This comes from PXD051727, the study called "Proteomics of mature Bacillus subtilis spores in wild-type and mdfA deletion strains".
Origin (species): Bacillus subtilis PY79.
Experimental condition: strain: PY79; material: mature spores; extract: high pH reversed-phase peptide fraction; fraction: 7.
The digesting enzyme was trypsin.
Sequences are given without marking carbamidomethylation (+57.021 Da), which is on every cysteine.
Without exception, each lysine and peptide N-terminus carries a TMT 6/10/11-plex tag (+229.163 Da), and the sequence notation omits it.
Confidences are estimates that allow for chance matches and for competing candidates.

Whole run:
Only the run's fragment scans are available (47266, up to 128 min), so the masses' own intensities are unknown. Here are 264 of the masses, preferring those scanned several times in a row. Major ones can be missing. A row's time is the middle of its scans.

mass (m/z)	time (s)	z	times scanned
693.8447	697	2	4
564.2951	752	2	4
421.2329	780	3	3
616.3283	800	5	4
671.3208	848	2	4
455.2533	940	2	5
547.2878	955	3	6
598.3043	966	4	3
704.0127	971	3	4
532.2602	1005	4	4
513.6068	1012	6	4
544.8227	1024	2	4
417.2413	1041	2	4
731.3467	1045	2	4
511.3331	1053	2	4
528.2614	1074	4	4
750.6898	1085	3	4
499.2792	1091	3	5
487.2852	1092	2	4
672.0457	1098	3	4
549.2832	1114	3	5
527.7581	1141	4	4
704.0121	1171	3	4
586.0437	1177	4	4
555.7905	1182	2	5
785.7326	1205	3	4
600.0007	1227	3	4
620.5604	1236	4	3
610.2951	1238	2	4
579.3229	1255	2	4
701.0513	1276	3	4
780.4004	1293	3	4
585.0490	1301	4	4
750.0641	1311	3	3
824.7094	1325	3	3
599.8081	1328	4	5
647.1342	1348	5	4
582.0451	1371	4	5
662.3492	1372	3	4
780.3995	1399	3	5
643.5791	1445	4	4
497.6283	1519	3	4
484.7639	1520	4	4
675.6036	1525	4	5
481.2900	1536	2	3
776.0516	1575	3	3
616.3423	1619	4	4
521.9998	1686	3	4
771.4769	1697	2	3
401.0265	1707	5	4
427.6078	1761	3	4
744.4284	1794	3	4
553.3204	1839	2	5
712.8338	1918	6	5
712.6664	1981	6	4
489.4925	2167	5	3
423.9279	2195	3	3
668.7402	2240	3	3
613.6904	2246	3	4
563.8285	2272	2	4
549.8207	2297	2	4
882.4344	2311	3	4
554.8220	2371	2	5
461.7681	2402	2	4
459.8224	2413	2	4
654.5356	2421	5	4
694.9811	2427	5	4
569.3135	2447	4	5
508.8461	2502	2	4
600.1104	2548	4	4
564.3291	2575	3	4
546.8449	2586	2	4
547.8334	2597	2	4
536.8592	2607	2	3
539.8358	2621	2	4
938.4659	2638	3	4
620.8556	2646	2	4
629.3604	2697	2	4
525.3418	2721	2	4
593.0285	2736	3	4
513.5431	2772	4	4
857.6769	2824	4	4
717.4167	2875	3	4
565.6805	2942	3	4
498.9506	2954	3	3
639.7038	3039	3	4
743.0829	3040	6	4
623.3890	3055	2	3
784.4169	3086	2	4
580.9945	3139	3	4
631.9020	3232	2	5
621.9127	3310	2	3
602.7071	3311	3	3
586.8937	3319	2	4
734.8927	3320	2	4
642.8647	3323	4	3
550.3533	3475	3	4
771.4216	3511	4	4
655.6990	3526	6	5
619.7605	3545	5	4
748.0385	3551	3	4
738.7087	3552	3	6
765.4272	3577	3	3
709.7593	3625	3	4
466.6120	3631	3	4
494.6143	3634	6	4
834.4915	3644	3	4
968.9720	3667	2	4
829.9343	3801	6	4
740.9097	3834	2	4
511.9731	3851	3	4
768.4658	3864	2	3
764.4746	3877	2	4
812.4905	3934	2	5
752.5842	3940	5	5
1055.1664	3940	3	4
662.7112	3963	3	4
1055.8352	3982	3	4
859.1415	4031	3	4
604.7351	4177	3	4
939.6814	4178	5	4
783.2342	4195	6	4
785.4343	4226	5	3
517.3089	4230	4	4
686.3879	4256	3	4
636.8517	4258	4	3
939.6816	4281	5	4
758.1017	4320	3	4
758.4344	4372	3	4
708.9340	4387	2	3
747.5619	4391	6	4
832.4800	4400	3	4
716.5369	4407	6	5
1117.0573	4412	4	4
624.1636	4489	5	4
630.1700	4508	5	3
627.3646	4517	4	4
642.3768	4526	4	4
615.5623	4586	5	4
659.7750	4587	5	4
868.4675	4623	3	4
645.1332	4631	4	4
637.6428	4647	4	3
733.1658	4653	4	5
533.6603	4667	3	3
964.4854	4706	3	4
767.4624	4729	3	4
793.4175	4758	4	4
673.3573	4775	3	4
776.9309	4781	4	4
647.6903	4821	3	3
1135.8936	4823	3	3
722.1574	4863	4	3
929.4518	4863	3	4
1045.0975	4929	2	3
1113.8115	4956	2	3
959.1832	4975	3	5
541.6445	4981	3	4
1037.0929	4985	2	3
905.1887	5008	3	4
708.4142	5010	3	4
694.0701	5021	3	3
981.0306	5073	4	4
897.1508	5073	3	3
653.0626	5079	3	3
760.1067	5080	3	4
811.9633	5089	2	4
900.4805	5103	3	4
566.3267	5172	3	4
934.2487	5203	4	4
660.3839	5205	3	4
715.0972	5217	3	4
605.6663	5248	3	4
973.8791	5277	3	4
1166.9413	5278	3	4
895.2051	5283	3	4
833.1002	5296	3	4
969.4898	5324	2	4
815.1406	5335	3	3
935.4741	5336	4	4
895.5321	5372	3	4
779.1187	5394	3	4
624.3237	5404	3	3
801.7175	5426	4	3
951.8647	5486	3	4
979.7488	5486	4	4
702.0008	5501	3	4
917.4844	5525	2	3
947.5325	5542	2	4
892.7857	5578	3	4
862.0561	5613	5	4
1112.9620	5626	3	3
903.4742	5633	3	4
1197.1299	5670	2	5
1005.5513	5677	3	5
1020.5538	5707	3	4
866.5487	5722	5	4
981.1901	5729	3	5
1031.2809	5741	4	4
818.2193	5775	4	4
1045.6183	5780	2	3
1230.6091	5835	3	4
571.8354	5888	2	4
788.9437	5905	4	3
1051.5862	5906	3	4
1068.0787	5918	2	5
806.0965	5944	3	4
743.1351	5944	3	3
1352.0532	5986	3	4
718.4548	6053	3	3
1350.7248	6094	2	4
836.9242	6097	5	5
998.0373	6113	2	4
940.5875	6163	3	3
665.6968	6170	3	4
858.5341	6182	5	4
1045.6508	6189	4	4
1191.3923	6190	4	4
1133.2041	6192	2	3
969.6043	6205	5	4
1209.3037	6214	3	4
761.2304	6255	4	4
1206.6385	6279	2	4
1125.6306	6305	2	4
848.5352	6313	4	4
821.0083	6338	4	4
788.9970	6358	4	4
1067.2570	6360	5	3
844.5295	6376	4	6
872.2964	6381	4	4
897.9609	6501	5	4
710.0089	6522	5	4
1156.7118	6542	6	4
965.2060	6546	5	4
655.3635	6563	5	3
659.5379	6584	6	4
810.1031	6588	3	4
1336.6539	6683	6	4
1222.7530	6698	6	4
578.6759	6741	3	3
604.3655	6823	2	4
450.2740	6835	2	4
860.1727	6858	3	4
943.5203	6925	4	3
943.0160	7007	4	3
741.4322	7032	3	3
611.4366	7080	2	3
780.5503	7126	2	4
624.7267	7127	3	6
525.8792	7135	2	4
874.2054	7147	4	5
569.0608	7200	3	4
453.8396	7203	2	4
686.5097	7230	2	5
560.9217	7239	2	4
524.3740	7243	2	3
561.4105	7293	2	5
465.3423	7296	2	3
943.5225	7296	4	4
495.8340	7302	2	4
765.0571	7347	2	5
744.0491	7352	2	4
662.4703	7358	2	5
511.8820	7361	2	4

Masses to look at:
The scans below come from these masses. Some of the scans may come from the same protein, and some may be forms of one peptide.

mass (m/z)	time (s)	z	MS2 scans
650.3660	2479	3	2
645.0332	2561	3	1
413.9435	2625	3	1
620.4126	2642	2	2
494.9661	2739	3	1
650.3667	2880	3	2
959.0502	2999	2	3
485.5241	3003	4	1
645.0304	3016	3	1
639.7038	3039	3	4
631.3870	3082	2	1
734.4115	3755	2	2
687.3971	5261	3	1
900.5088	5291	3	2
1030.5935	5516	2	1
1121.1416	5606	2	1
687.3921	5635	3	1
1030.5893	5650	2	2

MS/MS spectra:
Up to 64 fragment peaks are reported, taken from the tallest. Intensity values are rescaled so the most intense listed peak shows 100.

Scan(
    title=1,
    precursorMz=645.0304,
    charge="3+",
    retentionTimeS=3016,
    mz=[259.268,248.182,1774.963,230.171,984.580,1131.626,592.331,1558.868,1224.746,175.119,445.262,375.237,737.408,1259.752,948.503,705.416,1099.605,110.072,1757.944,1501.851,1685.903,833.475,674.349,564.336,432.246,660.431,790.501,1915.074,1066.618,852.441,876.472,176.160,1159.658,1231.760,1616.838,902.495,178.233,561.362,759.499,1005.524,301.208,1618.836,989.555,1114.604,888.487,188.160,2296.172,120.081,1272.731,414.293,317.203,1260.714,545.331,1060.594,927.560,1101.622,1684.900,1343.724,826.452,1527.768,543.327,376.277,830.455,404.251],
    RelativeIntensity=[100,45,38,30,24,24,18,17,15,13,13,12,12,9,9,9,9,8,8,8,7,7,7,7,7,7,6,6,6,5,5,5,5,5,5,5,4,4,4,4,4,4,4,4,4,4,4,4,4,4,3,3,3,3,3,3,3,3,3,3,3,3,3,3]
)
Peak identities: y1 (175.119) | intact tag (230.171) | y3 (375.237) | a1 (404.251) | b1 (432.246) | b2 (545.331) | y6 (674.349) | b11²⁺ (830.455) | b6 (902.495) | y9 (1159.658) | a7 (1231.760) | b7 (1259.752) | y10 (1260.714) | y12 (1501.851) | b10 (1558.868)
Peptide call: W[Oxidation]LQTGAKPSDTVR (fairly high, 90%)

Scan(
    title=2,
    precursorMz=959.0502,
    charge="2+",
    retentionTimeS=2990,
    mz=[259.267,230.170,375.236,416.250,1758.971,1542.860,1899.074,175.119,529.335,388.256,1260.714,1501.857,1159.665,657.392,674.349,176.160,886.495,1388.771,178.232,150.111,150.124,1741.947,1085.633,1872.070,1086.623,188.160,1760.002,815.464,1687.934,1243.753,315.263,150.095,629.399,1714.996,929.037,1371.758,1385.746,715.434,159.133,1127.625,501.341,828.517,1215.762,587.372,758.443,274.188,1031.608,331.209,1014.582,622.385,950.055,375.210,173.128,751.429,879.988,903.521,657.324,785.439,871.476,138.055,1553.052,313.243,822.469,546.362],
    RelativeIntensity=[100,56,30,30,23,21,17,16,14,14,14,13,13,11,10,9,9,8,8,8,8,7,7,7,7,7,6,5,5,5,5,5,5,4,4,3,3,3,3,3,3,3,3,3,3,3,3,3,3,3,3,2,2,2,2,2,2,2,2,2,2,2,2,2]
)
Relative to scan 1, this peptide measures about 15.98 Da lighter. Recurring here: that scan's y1, y3, y6, y9, y10 and y12. Moved by the same mass, divided by the ion's charge: that scan's b2 to 529.335, b6 to 886.495, b7 to 1243.753, b10 to 1542.860, b11²⁺ to 822.469.
Peak identities: y1 (175.119) | intact tag (230.170) | y2 (274.188) | y3 (375.236) | a1 (388.256) | b1 (416.250) | a2 (501.341) | b2 (529.335) | internal TGAK (587.372) | b7²⁺ (622.385) | a3 (629.399) | y6-NH3 (657.324) | b3 (657.392) | y6 (674.349) | y12²⁺ (751.429) | b4 (758.443) | b5 (815.464) | b11²⁺ (822.469) | b6 (886.495) | prec-H2O²⁺ (950.055) | y7-NH3 (1014.582) | y7 (1031.608) | y9 (1159.665) | a7 (1215.762) | b7 (1243.753) | y10 (1260.714) | y11-NH3 (1371.758) | y11 (1388.771) | y12 (1501.857) | b10 (1542.860)
Peptide call: WLQTGAKPSDTVR (high, 99%)

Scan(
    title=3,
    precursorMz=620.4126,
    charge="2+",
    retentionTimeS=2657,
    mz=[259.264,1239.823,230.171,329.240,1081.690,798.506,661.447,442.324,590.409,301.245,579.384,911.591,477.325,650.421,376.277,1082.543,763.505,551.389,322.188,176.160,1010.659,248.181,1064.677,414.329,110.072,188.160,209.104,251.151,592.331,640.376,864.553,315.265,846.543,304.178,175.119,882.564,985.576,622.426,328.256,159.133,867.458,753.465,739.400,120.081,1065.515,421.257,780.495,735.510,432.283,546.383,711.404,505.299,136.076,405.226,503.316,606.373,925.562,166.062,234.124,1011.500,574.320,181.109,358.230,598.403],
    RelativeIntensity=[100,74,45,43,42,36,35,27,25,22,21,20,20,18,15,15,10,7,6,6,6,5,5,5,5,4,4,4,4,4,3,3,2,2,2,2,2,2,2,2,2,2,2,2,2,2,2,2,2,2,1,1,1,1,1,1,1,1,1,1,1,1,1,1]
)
Peak identities: imm. H (110.072) | internal HA-CO (181.109) | internal HA (209.104) | intact tag (230.171) | internal IH (251.151) | a1 (301.245) | internal IHA (322.188) | b1 (329.240) | y1 (376.277) | a2 (414.329) | b2 (442.324) | y2 (477.325) | a3 (551.389) | b3 (579.384) | y3 (590.409) | a4 (622.426) | b4 (650.421) | y4 (661.447) | a5 (735.510) | b5 (763.505) | y5-H2O (780.495) | y5 (798.506) | b6-H2O (846.543) | b6 (864.553) | y6 (911.591) | prec (1239.823)
Peptide call: VIHALTK (high, 99%)

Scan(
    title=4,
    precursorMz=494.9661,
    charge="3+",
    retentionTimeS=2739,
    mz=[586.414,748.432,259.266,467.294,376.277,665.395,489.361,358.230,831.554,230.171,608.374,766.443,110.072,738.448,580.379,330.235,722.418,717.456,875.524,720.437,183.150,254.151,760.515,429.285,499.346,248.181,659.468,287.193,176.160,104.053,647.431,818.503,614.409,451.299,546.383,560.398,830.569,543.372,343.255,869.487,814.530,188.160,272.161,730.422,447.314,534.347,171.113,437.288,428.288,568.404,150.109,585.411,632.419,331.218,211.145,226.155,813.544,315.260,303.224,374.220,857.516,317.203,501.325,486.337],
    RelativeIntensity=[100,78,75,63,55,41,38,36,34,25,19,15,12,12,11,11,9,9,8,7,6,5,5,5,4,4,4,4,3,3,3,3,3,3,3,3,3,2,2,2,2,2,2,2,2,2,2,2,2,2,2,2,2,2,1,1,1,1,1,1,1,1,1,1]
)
Peak identities: imm. M (104.053) | imm. H (110.072) | internal IG (171.113) | internal PL-CO (183.150) | internal PL (211.145) | intact tag (230.171) | internal IGT-H2O (254.151) | internal IGT (272.161) | b1 (287.193) | a2 (330.235) | b2 (358.230) | y1 (376.277) | a3 (467.294) | y2 (489.361) | y3-H2O (568.404) | a4 (580.379) | y3 (586.414) | b4 (608.374) | b5 (665.395) | y4 (717.456) | a6 (738.448) | b6-H2O (748.432) | b6 (766.443) | y5 (818.503) | y6-H2O (857.516) | y6 (875.524)
Peptide call: GAHIGTMPLK (high, 99%)

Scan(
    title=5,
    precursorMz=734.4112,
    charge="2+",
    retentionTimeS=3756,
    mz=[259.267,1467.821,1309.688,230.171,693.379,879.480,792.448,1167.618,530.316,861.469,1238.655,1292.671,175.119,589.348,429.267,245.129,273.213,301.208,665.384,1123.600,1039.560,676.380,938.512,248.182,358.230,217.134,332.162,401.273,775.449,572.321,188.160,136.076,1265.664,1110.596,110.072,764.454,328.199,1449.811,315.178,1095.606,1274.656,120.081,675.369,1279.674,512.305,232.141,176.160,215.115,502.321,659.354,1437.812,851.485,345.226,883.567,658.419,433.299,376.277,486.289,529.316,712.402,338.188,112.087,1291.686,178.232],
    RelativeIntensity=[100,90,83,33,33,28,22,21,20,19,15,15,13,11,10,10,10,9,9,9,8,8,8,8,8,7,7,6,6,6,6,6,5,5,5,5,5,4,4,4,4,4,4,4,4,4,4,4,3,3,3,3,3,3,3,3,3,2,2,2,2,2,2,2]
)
Peak identities: imm. R-NH3 (112.087) | imm. F (120.081) | imm. Y (136.076) | y1 (175.119) | y2-NH3 (215.115) | intact tag (230.171) | y2 (232.141) | a1 (273.213) | b1 (301.208) | y3-NH3 (328.199) | internal SPF (332.162) | y3 (345.226) | b2 (358.230) | a3 (401.273) | b3 (429.267) | a4 (502.321) | b4-H2O (512.305) | b4 (530.316) | y5-NH3 (572.321) | y5 (589.348) | y6-NH3 (659.354) | a5 (665.384) | b5-H2O (675.369) | y6 (676.380) | b5 (693.379) | a6 (764.454) | y7 (775.449) | b6 (792.448) | a7 (851.485) | b7-H2O (861.469) | b7 (879.480) | y8 (938.512) | y9 (1039.560) | a9 (1095.606) | y10 (1110.596) | b9 (1123.600) | y11 (1167.618) | prec (1467.821)
Peptide call: AGATYVSPFLGR (high, 99%)

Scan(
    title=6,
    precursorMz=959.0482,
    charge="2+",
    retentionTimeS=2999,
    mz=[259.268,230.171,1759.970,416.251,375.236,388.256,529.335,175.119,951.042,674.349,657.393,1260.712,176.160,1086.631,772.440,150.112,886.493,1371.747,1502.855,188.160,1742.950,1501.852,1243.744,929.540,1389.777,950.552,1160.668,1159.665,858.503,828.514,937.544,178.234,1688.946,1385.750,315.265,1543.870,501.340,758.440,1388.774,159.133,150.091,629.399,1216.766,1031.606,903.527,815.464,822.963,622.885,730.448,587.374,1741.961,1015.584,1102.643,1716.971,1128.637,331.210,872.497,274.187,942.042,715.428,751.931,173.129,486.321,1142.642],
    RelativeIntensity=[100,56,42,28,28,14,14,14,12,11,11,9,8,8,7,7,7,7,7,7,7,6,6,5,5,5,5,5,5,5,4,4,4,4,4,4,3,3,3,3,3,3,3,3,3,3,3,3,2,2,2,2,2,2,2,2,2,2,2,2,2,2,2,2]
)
Same precursor as scan 2 and at about the same time. The peaks in common include that scan's y2, y3, y6, y7, y9, y10, y11 and y12.
Peak identities: y1 (175.119) | intact tag (230.171) | y2 (274.187) | y3 (375.236) | a1 (388.256) | b1 (416.251) | internal GAK (486.321) | a2 (501.340) | b2 (529.335) | internal TGAK (587.374) | a3 (629.399) | b3 (657.393) | y6 (674.349) | a4 (730.448) | b4 (758.440) | b5 (815.464) | a6 (858.503) | b6 (886.493) | y7 (1031.606) | y8 (1102.643) | y9-NH3 (1142.642) | y9 (1159.665) | y9+i (1160.668) | y10 (1260.712) | y11-NH3 (1371.747) | y11 (1388.774) | y12 (1501.852) | y12+i (1502.855)
Peptide call: WLQTGAKPSDTVR (high, 99%)

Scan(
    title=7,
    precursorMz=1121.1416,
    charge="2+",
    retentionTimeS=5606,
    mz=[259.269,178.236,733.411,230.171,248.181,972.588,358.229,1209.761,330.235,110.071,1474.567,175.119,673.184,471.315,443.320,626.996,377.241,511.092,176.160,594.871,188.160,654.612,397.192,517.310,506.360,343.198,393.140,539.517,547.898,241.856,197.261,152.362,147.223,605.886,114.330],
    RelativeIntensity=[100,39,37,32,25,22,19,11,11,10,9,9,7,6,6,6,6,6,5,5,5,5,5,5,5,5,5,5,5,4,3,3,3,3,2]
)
Peak identities: imm. H (110.071) | y1 (175.119) | intact tag (230.171) | a1 (330.235) | internal TQI (343.198) | b1 (358.229) | a2 (443.320) | b2 (471.315) | y5 (517.310) | b4 (733.411) | y9 (972.588)
Peptide call: QIFDIHGLDTQIIAASIR at M+1 (fairly high, 85%)

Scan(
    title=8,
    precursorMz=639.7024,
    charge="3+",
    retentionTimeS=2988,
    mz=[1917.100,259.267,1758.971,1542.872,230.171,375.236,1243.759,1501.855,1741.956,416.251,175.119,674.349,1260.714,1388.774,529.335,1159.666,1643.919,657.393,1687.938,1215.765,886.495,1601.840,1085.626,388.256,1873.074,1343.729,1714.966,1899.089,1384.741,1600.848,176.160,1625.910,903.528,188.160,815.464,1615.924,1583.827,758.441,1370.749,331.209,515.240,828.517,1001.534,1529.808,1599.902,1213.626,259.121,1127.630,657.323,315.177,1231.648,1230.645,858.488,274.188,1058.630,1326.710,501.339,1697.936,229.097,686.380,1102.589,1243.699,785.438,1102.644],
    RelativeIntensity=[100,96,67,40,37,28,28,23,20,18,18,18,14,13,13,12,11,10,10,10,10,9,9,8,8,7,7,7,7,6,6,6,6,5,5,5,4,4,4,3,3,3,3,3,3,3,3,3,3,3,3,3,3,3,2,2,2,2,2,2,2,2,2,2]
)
The same neutral mass as scan 2, at another charge and at about the same time. The peaks in common include that scan's y1, y2, y3, y6, y9, y10, y11 and y12.
Peak identities: y1 (175.119) | intact tag (230.171) | y2 (274.188) | y3 (375.236) | a1 (388.256) | b1 (416.251) | a2 (501.339) | b2 (529.335) | y6-NH3 (657.323) | b3 (657.393) | y6 (674.349) | y11-NH3²⁺ (686.380) | b4 (758.441) | b5 (815.464) | b6 (886.495) | y8-NH3 (1085.626) | y8 (1102.644) | y9 (1159.666) | a7 (1215.765) | b7 (1243.759) | y10 (1260.714) | y11 (1388.774) | y12 (1501.855) | b10 (1542.872) | a11 (1615.924) | b11-H2O (1625.910) | b11 (1643.919) | prec (1917.100)
Peptide call: WLQTGAKPSDTVR (high, 99%)

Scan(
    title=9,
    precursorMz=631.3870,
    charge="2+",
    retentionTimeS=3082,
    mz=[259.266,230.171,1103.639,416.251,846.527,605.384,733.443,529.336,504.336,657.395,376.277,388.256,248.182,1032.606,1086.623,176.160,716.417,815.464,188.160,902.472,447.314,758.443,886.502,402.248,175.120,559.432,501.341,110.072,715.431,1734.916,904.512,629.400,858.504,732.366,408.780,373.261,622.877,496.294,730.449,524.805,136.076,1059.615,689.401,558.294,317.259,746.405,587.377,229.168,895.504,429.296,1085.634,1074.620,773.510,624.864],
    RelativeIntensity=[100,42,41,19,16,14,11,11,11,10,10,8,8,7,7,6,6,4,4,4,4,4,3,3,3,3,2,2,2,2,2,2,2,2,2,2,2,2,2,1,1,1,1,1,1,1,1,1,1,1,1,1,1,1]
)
Relative to scan 6, the neutral mass is about 655.32 Da lighter. Shared peaks include that scan's b1, b2, b3, b4, b5 and b6. Moved by the same mass: that scan's y7 to 376.277 (y1 here), y8 to 447.314 (y2 here), y9 to 504.336 (y3 here), y10 to 605.384 (y4 here), y11 to 733.443 (y5 here).
Peak identities: intact tag (230.171) | y1 (376.277) | a1 (388.256) | b1 (416.251) | y2 (447.314) | a2 (501.341) | y3 (504.336) | b2 (529.336) | y4-H2O (587.377) | y4 (605.384) | prec-NH3²⁺ (622.877) | a3 (629.400) | b3 (657.395) | y5-H2O (715.431) | y5-NH3 (716.417) | a4 (730.449) | y5 (733.443) | b4 (758.443) | b5 (815.464) | y6 (846.527) | a6 (858.504) | b6 (886.502)
Peptide call: WLQTGAK (high, 99%)

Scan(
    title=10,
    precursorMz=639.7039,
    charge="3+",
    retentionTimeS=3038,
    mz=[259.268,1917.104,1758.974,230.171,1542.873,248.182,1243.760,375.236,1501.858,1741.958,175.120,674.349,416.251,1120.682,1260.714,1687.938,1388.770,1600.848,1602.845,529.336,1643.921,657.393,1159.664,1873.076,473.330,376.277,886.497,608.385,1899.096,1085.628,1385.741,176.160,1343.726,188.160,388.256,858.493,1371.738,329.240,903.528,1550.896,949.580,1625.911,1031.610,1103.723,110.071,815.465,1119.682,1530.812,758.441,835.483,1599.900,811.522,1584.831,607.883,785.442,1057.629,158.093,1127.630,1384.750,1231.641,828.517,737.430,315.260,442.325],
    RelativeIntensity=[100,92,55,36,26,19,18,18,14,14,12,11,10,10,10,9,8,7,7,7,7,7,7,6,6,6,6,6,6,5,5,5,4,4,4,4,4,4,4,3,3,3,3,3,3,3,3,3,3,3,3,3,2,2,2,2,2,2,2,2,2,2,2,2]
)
The same neutral mass as scan 2, in a different charge state. Shared peaks include that scan's y1, y3, y6, y7, y9, y10, y11 and y12.
Peak identities: y1-NH3 (158.093) | y1 (175.120) | intact tag (230.171) | y3 (375.236) | a1 (388.256) | b1 (416.251) | b2 (529.336) | b3 (657.393) | y6 (674.349) | b4 (758.441) | b5 (815.465) | b6 (886.497) | y7 (1031.610) | y8-NH3 (1085.628) | y9 (1159.664) | b7 (1243.760) | y10 (1260.714) | y11-NH3 (1371.738) | y11 (1388.770) | y12 (1501.858) | b10 (1542.873) | b11-H2O (1625.911) | b11 (1643.921) | prec (1917.104)
Peptide call: WLQTGAKPSDTVR (high, 99%)

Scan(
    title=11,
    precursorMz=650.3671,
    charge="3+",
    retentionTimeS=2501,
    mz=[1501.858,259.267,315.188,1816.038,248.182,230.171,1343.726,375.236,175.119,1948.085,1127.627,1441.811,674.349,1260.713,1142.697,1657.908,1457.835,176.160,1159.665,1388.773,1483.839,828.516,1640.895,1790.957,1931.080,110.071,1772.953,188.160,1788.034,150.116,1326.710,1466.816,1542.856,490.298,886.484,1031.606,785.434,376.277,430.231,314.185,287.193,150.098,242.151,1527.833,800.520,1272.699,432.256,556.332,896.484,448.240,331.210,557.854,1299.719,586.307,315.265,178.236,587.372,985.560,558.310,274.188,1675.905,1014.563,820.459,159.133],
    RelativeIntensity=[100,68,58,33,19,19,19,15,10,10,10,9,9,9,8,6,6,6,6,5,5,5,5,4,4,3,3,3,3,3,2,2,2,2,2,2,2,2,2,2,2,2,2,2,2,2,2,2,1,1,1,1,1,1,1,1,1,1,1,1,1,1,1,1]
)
Against scan 10, this peptide measures about 31.99 Da heavier. The peaks in common include that scan's y1, y3, y6, y7, y9, y10, y11 and y12. Shifted by that mass: scan 10's b1 to 448.240, b11 to 1675.905.
Peak identities: y1 (175.119) | intact tag (230.171) | y2 (274.188) | y3 (375.236) | b1 (448.240) | internal TGAK (587.372) | y6 (674.349) | y7 (1031.606) | y9 (1159.665) | y10 (1260.713) | y11 (1388.773) | y12-H2O (1483.839) | y12 (1501.858) | b11-H2O (1657.908) | b11 (1675.905)
Peptide call: W[Dioxidation]LQTGAKPSDTVR (fairly high, 90%)

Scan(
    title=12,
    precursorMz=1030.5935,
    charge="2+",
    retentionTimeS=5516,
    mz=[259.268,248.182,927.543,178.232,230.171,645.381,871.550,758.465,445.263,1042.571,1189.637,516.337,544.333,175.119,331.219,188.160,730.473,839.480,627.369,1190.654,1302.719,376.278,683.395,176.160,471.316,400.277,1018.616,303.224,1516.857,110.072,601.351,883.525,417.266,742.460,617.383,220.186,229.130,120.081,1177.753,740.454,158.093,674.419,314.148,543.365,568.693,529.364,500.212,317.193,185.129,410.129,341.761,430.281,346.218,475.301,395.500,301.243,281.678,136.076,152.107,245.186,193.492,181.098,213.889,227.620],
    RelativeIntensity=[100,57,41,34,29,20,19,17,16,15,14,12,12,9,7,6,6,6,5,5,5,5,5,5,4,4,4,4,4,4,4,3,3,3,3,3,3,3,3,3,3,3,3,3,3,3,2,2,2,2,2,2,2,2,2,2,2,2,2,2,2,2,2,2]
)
Peak identities: imm. F (120.081) | y1-NH3 (158.093) | y1 (175.119) | internal AL (185.129) | y2-NH3 (229.130) | intact tag (230.171) | a1 (303.224) | internal ANQ (314.148) | y3 (317.193) | b1 (331.219) | a2 (417.266) | y4 (430.281) | b2 (445.263) | a3 (516.337) | y5 (543.365) | b3 (544.333) | a4 (617.383) | b4-H2O (627.369) | b4 (645.381) | a5 (730.473) | b5-H2O (740.454) | y7 (742.460) | b5 (758.465) | y8-NH3 (839.480) | b6 (871.550) | y9 (927.543) | b7 (1018.616) | y10 (1042.571) | y11 (1189.637) | y12 (1302.719) | y14 (1516.857)
Peptide call: TNVTLIFN[Deamidated]ANQALLAAR (high, 98%)

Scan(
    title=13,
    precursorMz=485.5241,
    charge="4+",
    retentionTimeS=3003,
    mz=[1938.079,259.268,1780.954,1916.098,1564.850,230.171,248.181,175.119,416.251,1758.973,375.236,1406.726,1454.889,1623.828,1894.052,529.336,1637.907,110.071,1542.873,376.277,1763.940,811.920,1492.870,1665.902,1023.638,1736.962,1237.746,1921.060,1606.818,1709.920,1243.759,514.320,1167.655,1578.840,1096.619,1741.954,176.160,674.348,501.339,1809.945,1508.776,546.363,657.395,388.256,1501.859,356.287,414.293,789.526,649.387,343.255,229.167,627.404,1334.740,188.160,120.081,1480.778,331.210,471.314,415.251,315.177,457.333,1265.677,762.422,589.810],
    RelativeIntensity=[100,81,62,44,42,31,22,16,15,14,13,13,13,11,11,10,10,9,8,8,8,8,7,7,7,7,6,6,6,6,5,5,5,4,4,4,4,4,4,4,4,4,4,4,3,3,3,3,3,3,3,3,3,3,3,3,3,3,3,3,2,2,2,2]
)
Compared with scan 10, this peptide measures about 21.98 Da heavier. Recurring here: scan 10's b1, b2, b3, b7, y1 and y3. Moved by the same mass: that scan's b10 to 1564.850, b11 to 1665.902.
Peak identities: y1 (175.119) | intact tag (230.171) | y3 (375.236) | a1 (388.256) | b1 (416.251) | a2 (501.339) | b2 (529.336) | b3 (657.395) | y12²⁺ (762.422) | b7 (1243.759) | y10-NH3 (1265.677) | b10 (1564.850) | a11 (1637.907) | b11 (1665.902)
Peptide call: WLQTGAKPSDTVR, carrying a sodium ion in place of a proton (+21.982 Da) at an undetermined site (fairly high, 90%)

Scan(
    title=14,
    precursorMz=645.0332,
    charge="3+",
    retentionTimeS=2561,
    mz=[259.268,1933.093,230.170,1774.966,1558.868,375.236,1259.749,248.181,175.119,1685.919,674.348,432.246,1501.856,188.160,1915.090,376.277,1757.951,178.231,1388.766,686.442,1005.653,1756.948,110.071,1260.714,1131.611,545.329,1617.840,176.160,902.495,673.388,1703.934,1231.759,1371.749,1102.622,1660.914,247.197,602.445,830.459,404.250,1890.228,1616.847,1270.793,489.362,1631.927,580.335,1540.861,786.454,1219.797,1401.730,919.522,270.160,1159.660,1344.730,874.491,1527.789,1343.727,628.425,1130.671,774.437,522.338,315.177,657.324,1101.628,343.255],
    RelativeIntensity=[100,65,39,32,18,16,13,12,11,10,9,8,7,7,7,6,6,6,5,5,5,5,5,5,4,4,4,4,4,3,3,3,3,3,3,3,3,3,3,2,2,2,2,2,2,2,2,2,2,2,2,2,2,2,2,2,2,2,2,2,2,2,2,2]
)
Same precursor as scan 1, but 8 min earlier. Recurring here: that scan's b10, b11²⁺, y1, y3, y6, y9, y10 and y12.
Peak identities: y1 (175.119) | intact tag (230.170) | y3 (375.236) | a1 (404.250) | b1 (432.246) | b2 (545.329) | y9²⁺ (580.335) | y6-NH3 (657.324) | b3 (673.388) | y6 (674.348) | b4 (774.437) | b11²⁺ (830.459) | b6 (902.495) | y9 (1159.660) | a7 (1231.759) | b7 (1259.749) | y10 (1260.714) | y11-NH3 (1371.749) | y11 (1388.766) | y12 (1501.856) | b10-H2O (1540.861) | b10 (1558.868) | prec (1933.093)
Peptide call: W[Oxidation]LQTGAKPSDTVR (fairly high, 90%)

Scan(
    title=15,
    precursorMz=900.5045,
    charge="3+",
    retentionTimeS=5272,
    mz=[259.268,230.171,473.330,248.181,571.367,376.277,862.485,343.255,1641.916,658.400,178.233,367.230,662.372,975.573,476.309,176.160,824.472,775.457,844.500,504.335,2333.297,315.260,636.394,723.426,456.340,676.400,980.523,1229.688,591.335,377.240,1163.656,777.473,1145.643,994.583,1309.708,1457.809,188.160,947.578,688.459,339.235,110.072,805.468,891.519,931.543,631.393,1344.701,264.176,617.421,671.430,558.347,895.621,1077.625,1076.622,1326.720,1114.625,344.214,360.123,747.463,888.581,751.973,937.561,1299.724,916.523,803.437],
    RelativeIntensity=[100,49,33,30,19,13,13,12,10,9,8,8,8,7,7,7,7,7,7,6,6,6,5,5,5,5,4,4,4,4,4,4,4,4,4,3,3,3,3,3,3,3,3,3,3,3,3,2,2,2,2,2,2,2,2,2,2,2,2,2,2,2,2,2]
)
Peak identities: imm. H (110.072) | intact tag (230.171) | a1 (339.235) | b1 (367.230) | y1 (376.277) | y3 (676.400) | y16 (2333.297)
Peptide call: HPLTDKGIEQFLADWNK (low, 60%)

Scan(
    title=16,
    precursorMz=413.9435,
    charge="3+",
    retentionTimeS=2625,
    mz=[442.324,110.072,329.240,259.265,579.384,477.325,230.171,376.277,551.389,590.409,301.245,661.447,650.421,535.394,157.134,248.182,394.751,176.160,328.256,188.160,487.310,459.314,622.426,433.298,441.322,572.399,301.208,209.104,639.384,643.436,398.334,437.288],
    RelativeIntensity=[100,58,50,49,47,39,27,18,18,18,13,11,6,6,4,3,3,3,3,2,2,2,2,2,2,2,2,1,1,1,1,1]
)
Same neutral mass as scan 3, in a different charge state. Recurring here: that scan's b1, b2, b3, b4, y1, y2, y3 and y4.
Peak identities: imm. H (110.072) | internal HA (209.104) | intact tag (230.171) | a1 (301.245) | b1 (329.240) | y1 (376.277) | b2 (442.324) | y2-H2O (459.314) | y2 (477.325) | a3 (551.389) | y3-H2O (572.399) | b3 (579.384) | y3 (590.409) | a4 (622.426) | y4-H2O (643.436) | b4 (650.421) | y4 (661.447)
Peptide call: VIHALTK (high, 99%)

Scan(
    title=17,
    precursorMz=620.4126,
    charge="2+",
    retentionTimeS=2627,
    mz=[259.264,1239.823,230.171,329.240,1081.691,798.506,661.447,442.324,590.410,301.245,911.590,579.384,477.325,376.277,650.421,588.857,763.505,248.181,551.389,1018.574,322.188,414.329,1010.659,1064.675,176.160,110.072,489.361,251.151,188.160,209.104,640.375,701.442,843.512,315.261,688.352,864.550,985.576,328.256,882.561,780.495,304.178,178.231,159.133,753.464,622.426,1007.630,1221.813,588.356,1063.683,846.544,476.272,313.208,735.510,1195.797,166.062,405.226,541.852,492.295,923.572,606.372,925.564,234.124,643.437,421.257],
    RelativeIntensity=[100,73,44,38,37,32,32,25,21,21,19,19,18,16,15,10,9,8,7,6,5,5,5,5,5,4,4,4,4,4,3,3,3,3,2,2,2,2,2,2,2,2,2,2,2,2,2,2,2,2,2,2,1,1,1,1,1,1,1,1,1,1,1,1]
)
The same precursor as scan 3. The peaks in common include that scan's b5, b6, y1, y2, y3, y4, y5 and y6.
Peak identities: imm. H (110.072) | internal HA (209.104) | intact tag (230.171) | internal IH (251.151) | a1 (301.245) | internal IHA (322.188) | b1 (329.240) | y1 (376.277) | a2 (414.329) | b2 (442.324) | y2 (477.325) | a3 (551.389) | b3 (579.384) | y3 (590.410) | a4 (622.426) | y4-H2O (643.437) | b4 (650.421) | y4 (661.447) | a5 (735.510) | b5 (763.505) | y5-H2O (780.495) | y5 (798.506) | b6-H2O (846.544) | b6 (864.550) | y6 (911.590) | prec (1239.823)
Peptide call: VIHALTK (high, 99%)

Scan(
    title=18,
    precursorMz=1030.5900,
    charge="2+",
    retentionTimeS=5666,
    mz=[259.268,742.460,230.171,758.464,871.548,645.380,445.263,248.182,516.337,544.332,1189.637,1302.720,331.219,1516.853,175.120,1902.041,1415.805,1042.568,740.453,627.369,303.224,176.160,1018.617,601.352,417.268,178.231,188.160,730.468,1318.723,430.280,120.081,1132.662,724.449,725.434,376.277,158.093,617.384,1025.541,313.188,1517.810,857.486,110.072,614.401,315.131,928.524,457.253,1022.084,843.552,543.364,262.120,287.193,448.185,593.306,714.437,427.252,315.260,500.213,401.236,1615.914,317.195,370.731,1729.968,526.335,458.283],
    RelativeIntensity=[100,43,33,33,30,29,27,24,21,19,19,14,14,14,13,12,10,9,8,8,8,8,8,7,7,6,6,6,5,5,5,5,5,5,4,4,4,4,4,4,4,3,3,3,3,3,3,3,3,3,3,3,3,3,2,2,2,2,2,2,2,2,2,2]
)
The same precursor as scan 12, but 3 min later. A modification may sit on another residue here, which would move the fragments between the two sites. Recurring here: that scan's y3, y4, y5, y7, y10, y11, y12 and y14.
Peak identities: imm. F (120.081) | y1-NH3 (158.093) | y1 (175.120) | intact tag (230.171) | internal FN (262.120) | a1 (303.224) | internal QAL (313.188) | internal AN[Deamidated]Q (315.131) | y3 (317.195) | b1 (331.219) | a2 (417.268) | b2-H2O (427.252) | y4 (430.280) | b2 (445.263) | internal FNAN[Deamidated] (448.185) | a3 (516.337) | y5-NH3 (526.335) | y5 (543.364) | b3 (544.332) | y6 (614.401) | a4 (617.384) | b4-H2O (627.369) | b4 (645.380) | y7-NH3 (725.434) | a5 (730.468) | b5-H2O (740.453) | y7 (742.460) | b5 (758.464) | a6 (843.552) | y8 (857.486) | b6 (871.548) | y9 (928.524) | b7 (1018.617) | prec-NH3²⁺ (1022.084) | y10-NH3 (1025.541) | y10 (1042.568) | b8 (1132.662) | y11 (1189.637) | y12 (1302.720) | b10 (1318.723) | y13 (1415.805) | y14 (1516.853) | b12 (1517.810) | y15 (1615.914) | y16 (1729.968)
Peptide call: TNVTLIFNAN[Deamidated]QALLAAR (high, 99%)

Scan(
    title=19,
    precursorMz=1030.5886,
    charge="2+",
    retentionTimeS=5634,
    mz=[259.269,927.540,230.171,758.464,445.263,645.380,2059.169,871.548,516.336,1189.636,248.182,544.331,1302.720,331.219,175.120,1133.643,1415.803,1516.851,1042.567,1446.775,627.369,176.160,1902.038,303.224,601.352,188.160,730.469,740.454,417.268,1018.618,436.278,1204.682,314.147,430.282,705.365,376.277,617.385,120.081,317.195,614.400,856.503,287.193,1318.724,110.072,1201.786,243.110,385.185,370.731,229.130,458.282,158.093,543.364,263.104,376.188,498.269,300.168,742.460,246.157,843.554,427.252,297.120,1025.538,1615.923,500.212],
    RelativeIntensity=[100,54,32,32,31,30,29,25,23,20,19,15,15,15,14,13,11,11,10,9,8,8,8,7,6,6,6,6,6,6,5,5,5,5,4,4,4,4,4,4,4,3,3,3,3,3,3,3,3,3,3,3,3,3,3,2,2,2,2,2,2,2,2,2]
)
Same precursor as scan 18. A modification may sit on another residue here, which would move the fragments between the two sites. The peaks in common include that scan's y6, y7, y10, y11, y12, y13, y14 and y15.
Peak identities: imm. F (120.081) | y1-NH3 (158.093) | y1 (175.120) | y2-NH3 (229.130) | intact tag (230.171) | internal NQ (243.110) | y2 (246.157) | internal FN[Deamidated] (263.104) | y3-NH3 (300.168) | a1 (303.224) | internal ANQ (314.147) | y3 (317.195) | b1 (331.219) | internal IFN[Deamidated] (376.188) | internal ANQA (385.185) | a2 (417.268) | b2-H2O (427.252) | y4 (430.282) | b2 (445.263) | a3 (516.336) | y5 (543.364) | b3 (544.331) | y6 (614.400) | a4 (617.385) | b4-H2O (627.369) | b4 (645.380) | a5 (730.469) | b5-H2O (740.454) | y7 (742.460) | b5 (758.464) | a6 (843.554) | y8 (856.503) | b6 (871.548) | y9 (927.540) | b7 (1018.618) | y10-NH3 (1025.538) | y10 (1042.567) | b8 (1133.643) | y11 (1189.636) | b9 (1204.682) | y12 (1302.720) | b10 (1318.724) | y13 (1415.803) | b11 (1446.775) | y14 (1516.851) | y15 (1615.923)
Peptide call: TNVTLIFN[Deamidated]ANQALLAAR (high, 99%)

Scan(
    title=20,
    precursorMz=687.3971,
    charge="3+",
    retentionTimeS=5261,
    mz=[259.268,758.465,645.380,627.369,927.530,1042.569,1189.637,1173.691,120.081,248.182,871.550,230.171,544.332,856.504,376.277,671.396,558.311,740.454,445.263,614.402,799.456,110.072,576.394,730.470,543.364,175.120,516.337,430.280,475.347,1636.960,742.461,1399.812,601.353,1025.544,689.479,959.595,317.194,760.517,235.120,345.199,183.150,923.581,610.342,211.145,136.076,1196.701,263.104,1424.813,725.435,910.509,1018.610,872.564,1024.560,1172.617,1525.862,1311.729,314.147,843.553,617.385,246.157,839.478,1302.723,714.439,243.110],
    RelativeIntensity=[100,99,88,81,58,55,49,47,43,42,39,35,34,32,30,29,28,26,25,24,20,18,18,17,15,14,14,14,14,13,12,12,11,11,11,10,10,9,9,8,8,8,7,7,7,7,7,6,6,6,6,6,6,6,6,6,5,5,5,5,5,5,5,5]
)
Same neutral mass as scan 12, in a different charge state, but 4 min earlier. Shared peaks include scan 12's y1, y3, y4, y5, y7, y10, y11 and y12.
Peak identities: imm. F (120.081) | y1 (175.120) | intact tag (230.171) | internal NQ (243.110) | y2 (246.157) | internal FN[Deamidated] (263.104) | internal ANQ (314.147) | y3 (317.194) | y4 (430.280) | b2 (445.263) | a3 (516.337) | y5 (543.364) | b3 (544.332) | y6 (614.402) | a4 (617.385) | b4-H2O (627.369) | b4 (645.380) | y7-NH3 (725.435) | a5 (730.470) | b5-H2O (740.454) | y7 (742.461) | b5 (758.465) | y15-H2O²⁺ (799.456) | y8-NH3 (839.478) | a6 (843.553) | y8 (856.504) | b6 (871.550) | y9-NH3 (910.509) | b7 (1018.610) | y10-NH3 (1025.544) | y10 (1042.569) | y11-NH3 (1172.617) | y11 (1189.637) | y12 (1302.723)
Peptide call: TNVTLIFN[Deamidated]ANQALLAAR (high, 99%)

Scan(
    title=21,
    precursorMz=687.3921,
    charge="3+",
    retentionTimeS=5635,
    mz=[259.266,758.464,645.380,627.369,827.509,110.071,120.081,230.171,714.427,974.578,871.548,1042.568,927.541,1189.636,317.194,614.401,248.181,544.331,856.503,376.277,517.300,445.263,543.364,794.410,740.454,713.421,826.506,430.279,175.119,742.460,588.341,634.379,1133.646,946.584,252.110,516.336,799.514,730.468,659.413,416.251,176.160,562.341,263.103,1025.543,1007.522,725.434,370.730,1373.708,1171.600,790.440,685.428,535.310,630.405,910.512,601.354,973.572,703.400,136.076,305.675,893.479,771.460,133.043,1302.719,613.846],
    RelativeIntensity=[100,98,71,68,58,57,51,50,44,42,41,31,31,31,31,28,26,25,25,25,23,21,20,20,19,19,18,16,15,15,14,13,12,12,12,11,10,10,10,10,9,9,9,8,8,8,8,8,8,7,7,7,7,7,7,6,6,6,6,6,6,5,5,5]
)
Same neutral mass as scan 19, in a different charge state and at about the same time. Recurring here: scan 19's y5, y6, y7, y8, y9, y10, y11 and y12.
Peak identities: imm. F (120.081) | y1 (175.119) | intact tag (230.171) | internal FN[Deamidated] (263.103) | y3 (317.194) | y4 (430.279) | b2 (445.263) | a3 (516.336) | y5 (543.364) | b3 (544.331) | y6 (614.401) | b4-H2O (627.369) | b4 (645.380) | y7-NH3 (725.434) | a5 (730.468) | b5-H2O (740.454) | y7 (742.460) | b5 (758.464) | y8 (856.503) | b6 (871.548) | y9-NH3 (910.512) | y9 (927.541) | y10-NH3 (1025.543) | y10 (1042.568) | b8 (1133.646) | y11 (1189.636) | y12 (1302.719)
Peptide call: TNVTLIFN[Deamidated]ANQALLAAR (high, 99%)

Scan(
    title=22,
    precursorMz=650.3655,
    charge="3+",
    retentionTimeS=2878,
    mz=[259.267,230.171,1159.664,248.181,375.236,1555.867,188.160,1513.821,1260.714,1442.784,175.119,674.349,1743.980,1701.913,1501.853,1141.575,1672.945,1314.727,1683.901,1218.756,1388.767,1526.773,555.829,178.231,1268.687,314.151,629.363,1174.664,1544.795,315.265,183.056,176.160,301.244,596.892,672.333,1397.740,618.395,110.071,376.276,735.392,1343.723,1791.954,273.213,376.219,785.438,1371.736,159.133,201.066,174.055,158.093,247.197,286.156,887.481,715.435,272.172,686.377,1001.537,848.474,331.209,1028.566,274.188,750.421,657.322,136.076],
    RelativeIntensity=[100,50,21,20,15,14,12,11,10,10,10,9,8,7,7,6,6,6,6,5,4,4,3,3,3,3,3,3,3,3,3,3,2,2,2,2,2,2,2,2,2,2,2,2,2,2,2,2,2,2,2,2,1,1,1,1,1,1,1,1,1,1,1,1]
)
The same precursor as scan 11, but 6 min later. Recurring here: scan 11's y1, y2, y3, y6, y9, y10, y11 and y12.
Peak identities: y1-NH3 (158.093) | y1 (175.119) | intact tag (230.171) | y2 (274.188) | y3 (375.236) | y6-NH3 (657.322) | y6 (674.349) | y11-NH3²⁺ (686.377) | y9 (1159.664) | y10 (1260.714) | y11-NH3 (1371.736) | y11 (1388.767) | y12 (1501.853)
Peptide call: W[Dioxidation]LQTGAKPSDTVR (fairly high, 90%)

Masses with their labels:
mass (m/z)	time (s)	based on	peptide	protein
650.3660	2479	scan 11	W[Dioxidation]LQTGAKPSDTVR	rpsP
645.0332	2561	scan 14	W[Oxidation]LQTGAKPSDTVR	rpsP
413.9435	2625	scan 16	VIHALTK	tal
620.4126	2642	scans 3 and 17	VIHALTK	tal
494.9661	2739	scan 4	GAHIGTMPLK	tal
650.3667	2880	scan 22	W[Dioxidation]LQTGAKPSDTVR	rpsP
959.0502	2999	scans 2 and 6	WLQTGAKPSDTVR	rpsP
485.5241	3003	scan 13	WLQTGAKPSDTVR and a sodium ion in place of a proton (+21.982 Da), position not fixed by the fragments	rpsP
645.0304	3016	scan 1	W[Oxidation]LQTGAKPSDTVR	rpsP
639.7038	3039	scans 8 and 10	WLQTGAKPSDTVR	rpsP
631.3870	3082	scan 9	WLQTGAK	rpsP
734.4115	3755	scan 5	AGATYVSPFLGR	tal
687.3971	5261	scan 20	TNVTLIFN[Deamidated]ANQALLAAR	tal
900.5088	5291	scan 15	HPLTDKGIEQFLADWNK (uncertain)	tal, if the peptide is right
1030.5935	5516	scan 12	TNVTLIFN[Deamidated]ANQALLAAR	tal
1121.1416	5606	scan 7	QIFDIHGLDTQIIAASIR at M+1	tal
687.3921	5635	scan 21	TNVTLIFN[Deamidated]ANQALLAAR	tal
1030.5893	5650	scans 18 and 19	TNVTLIFNAN[Deamidated]QALLAAR	tal

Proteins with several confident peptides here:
- Scans 1, 2, 6, 8, 9, 10, 11, 13, 14 and 22: 2 peptides of Small ribosomal subunit protein bS16 (rpsP, P21474). These scans cover residues 59-71 of its 90 residues.
- Scans 3, 4, 5, 7, 12, 16, 17, 18, 19, 20 and 21: 5 peptides of Transaldolase (tal, P19669). These scans cover residues 105-133, 150-167 and 179-195 of its 212 residues. Scan 15 may belong here too.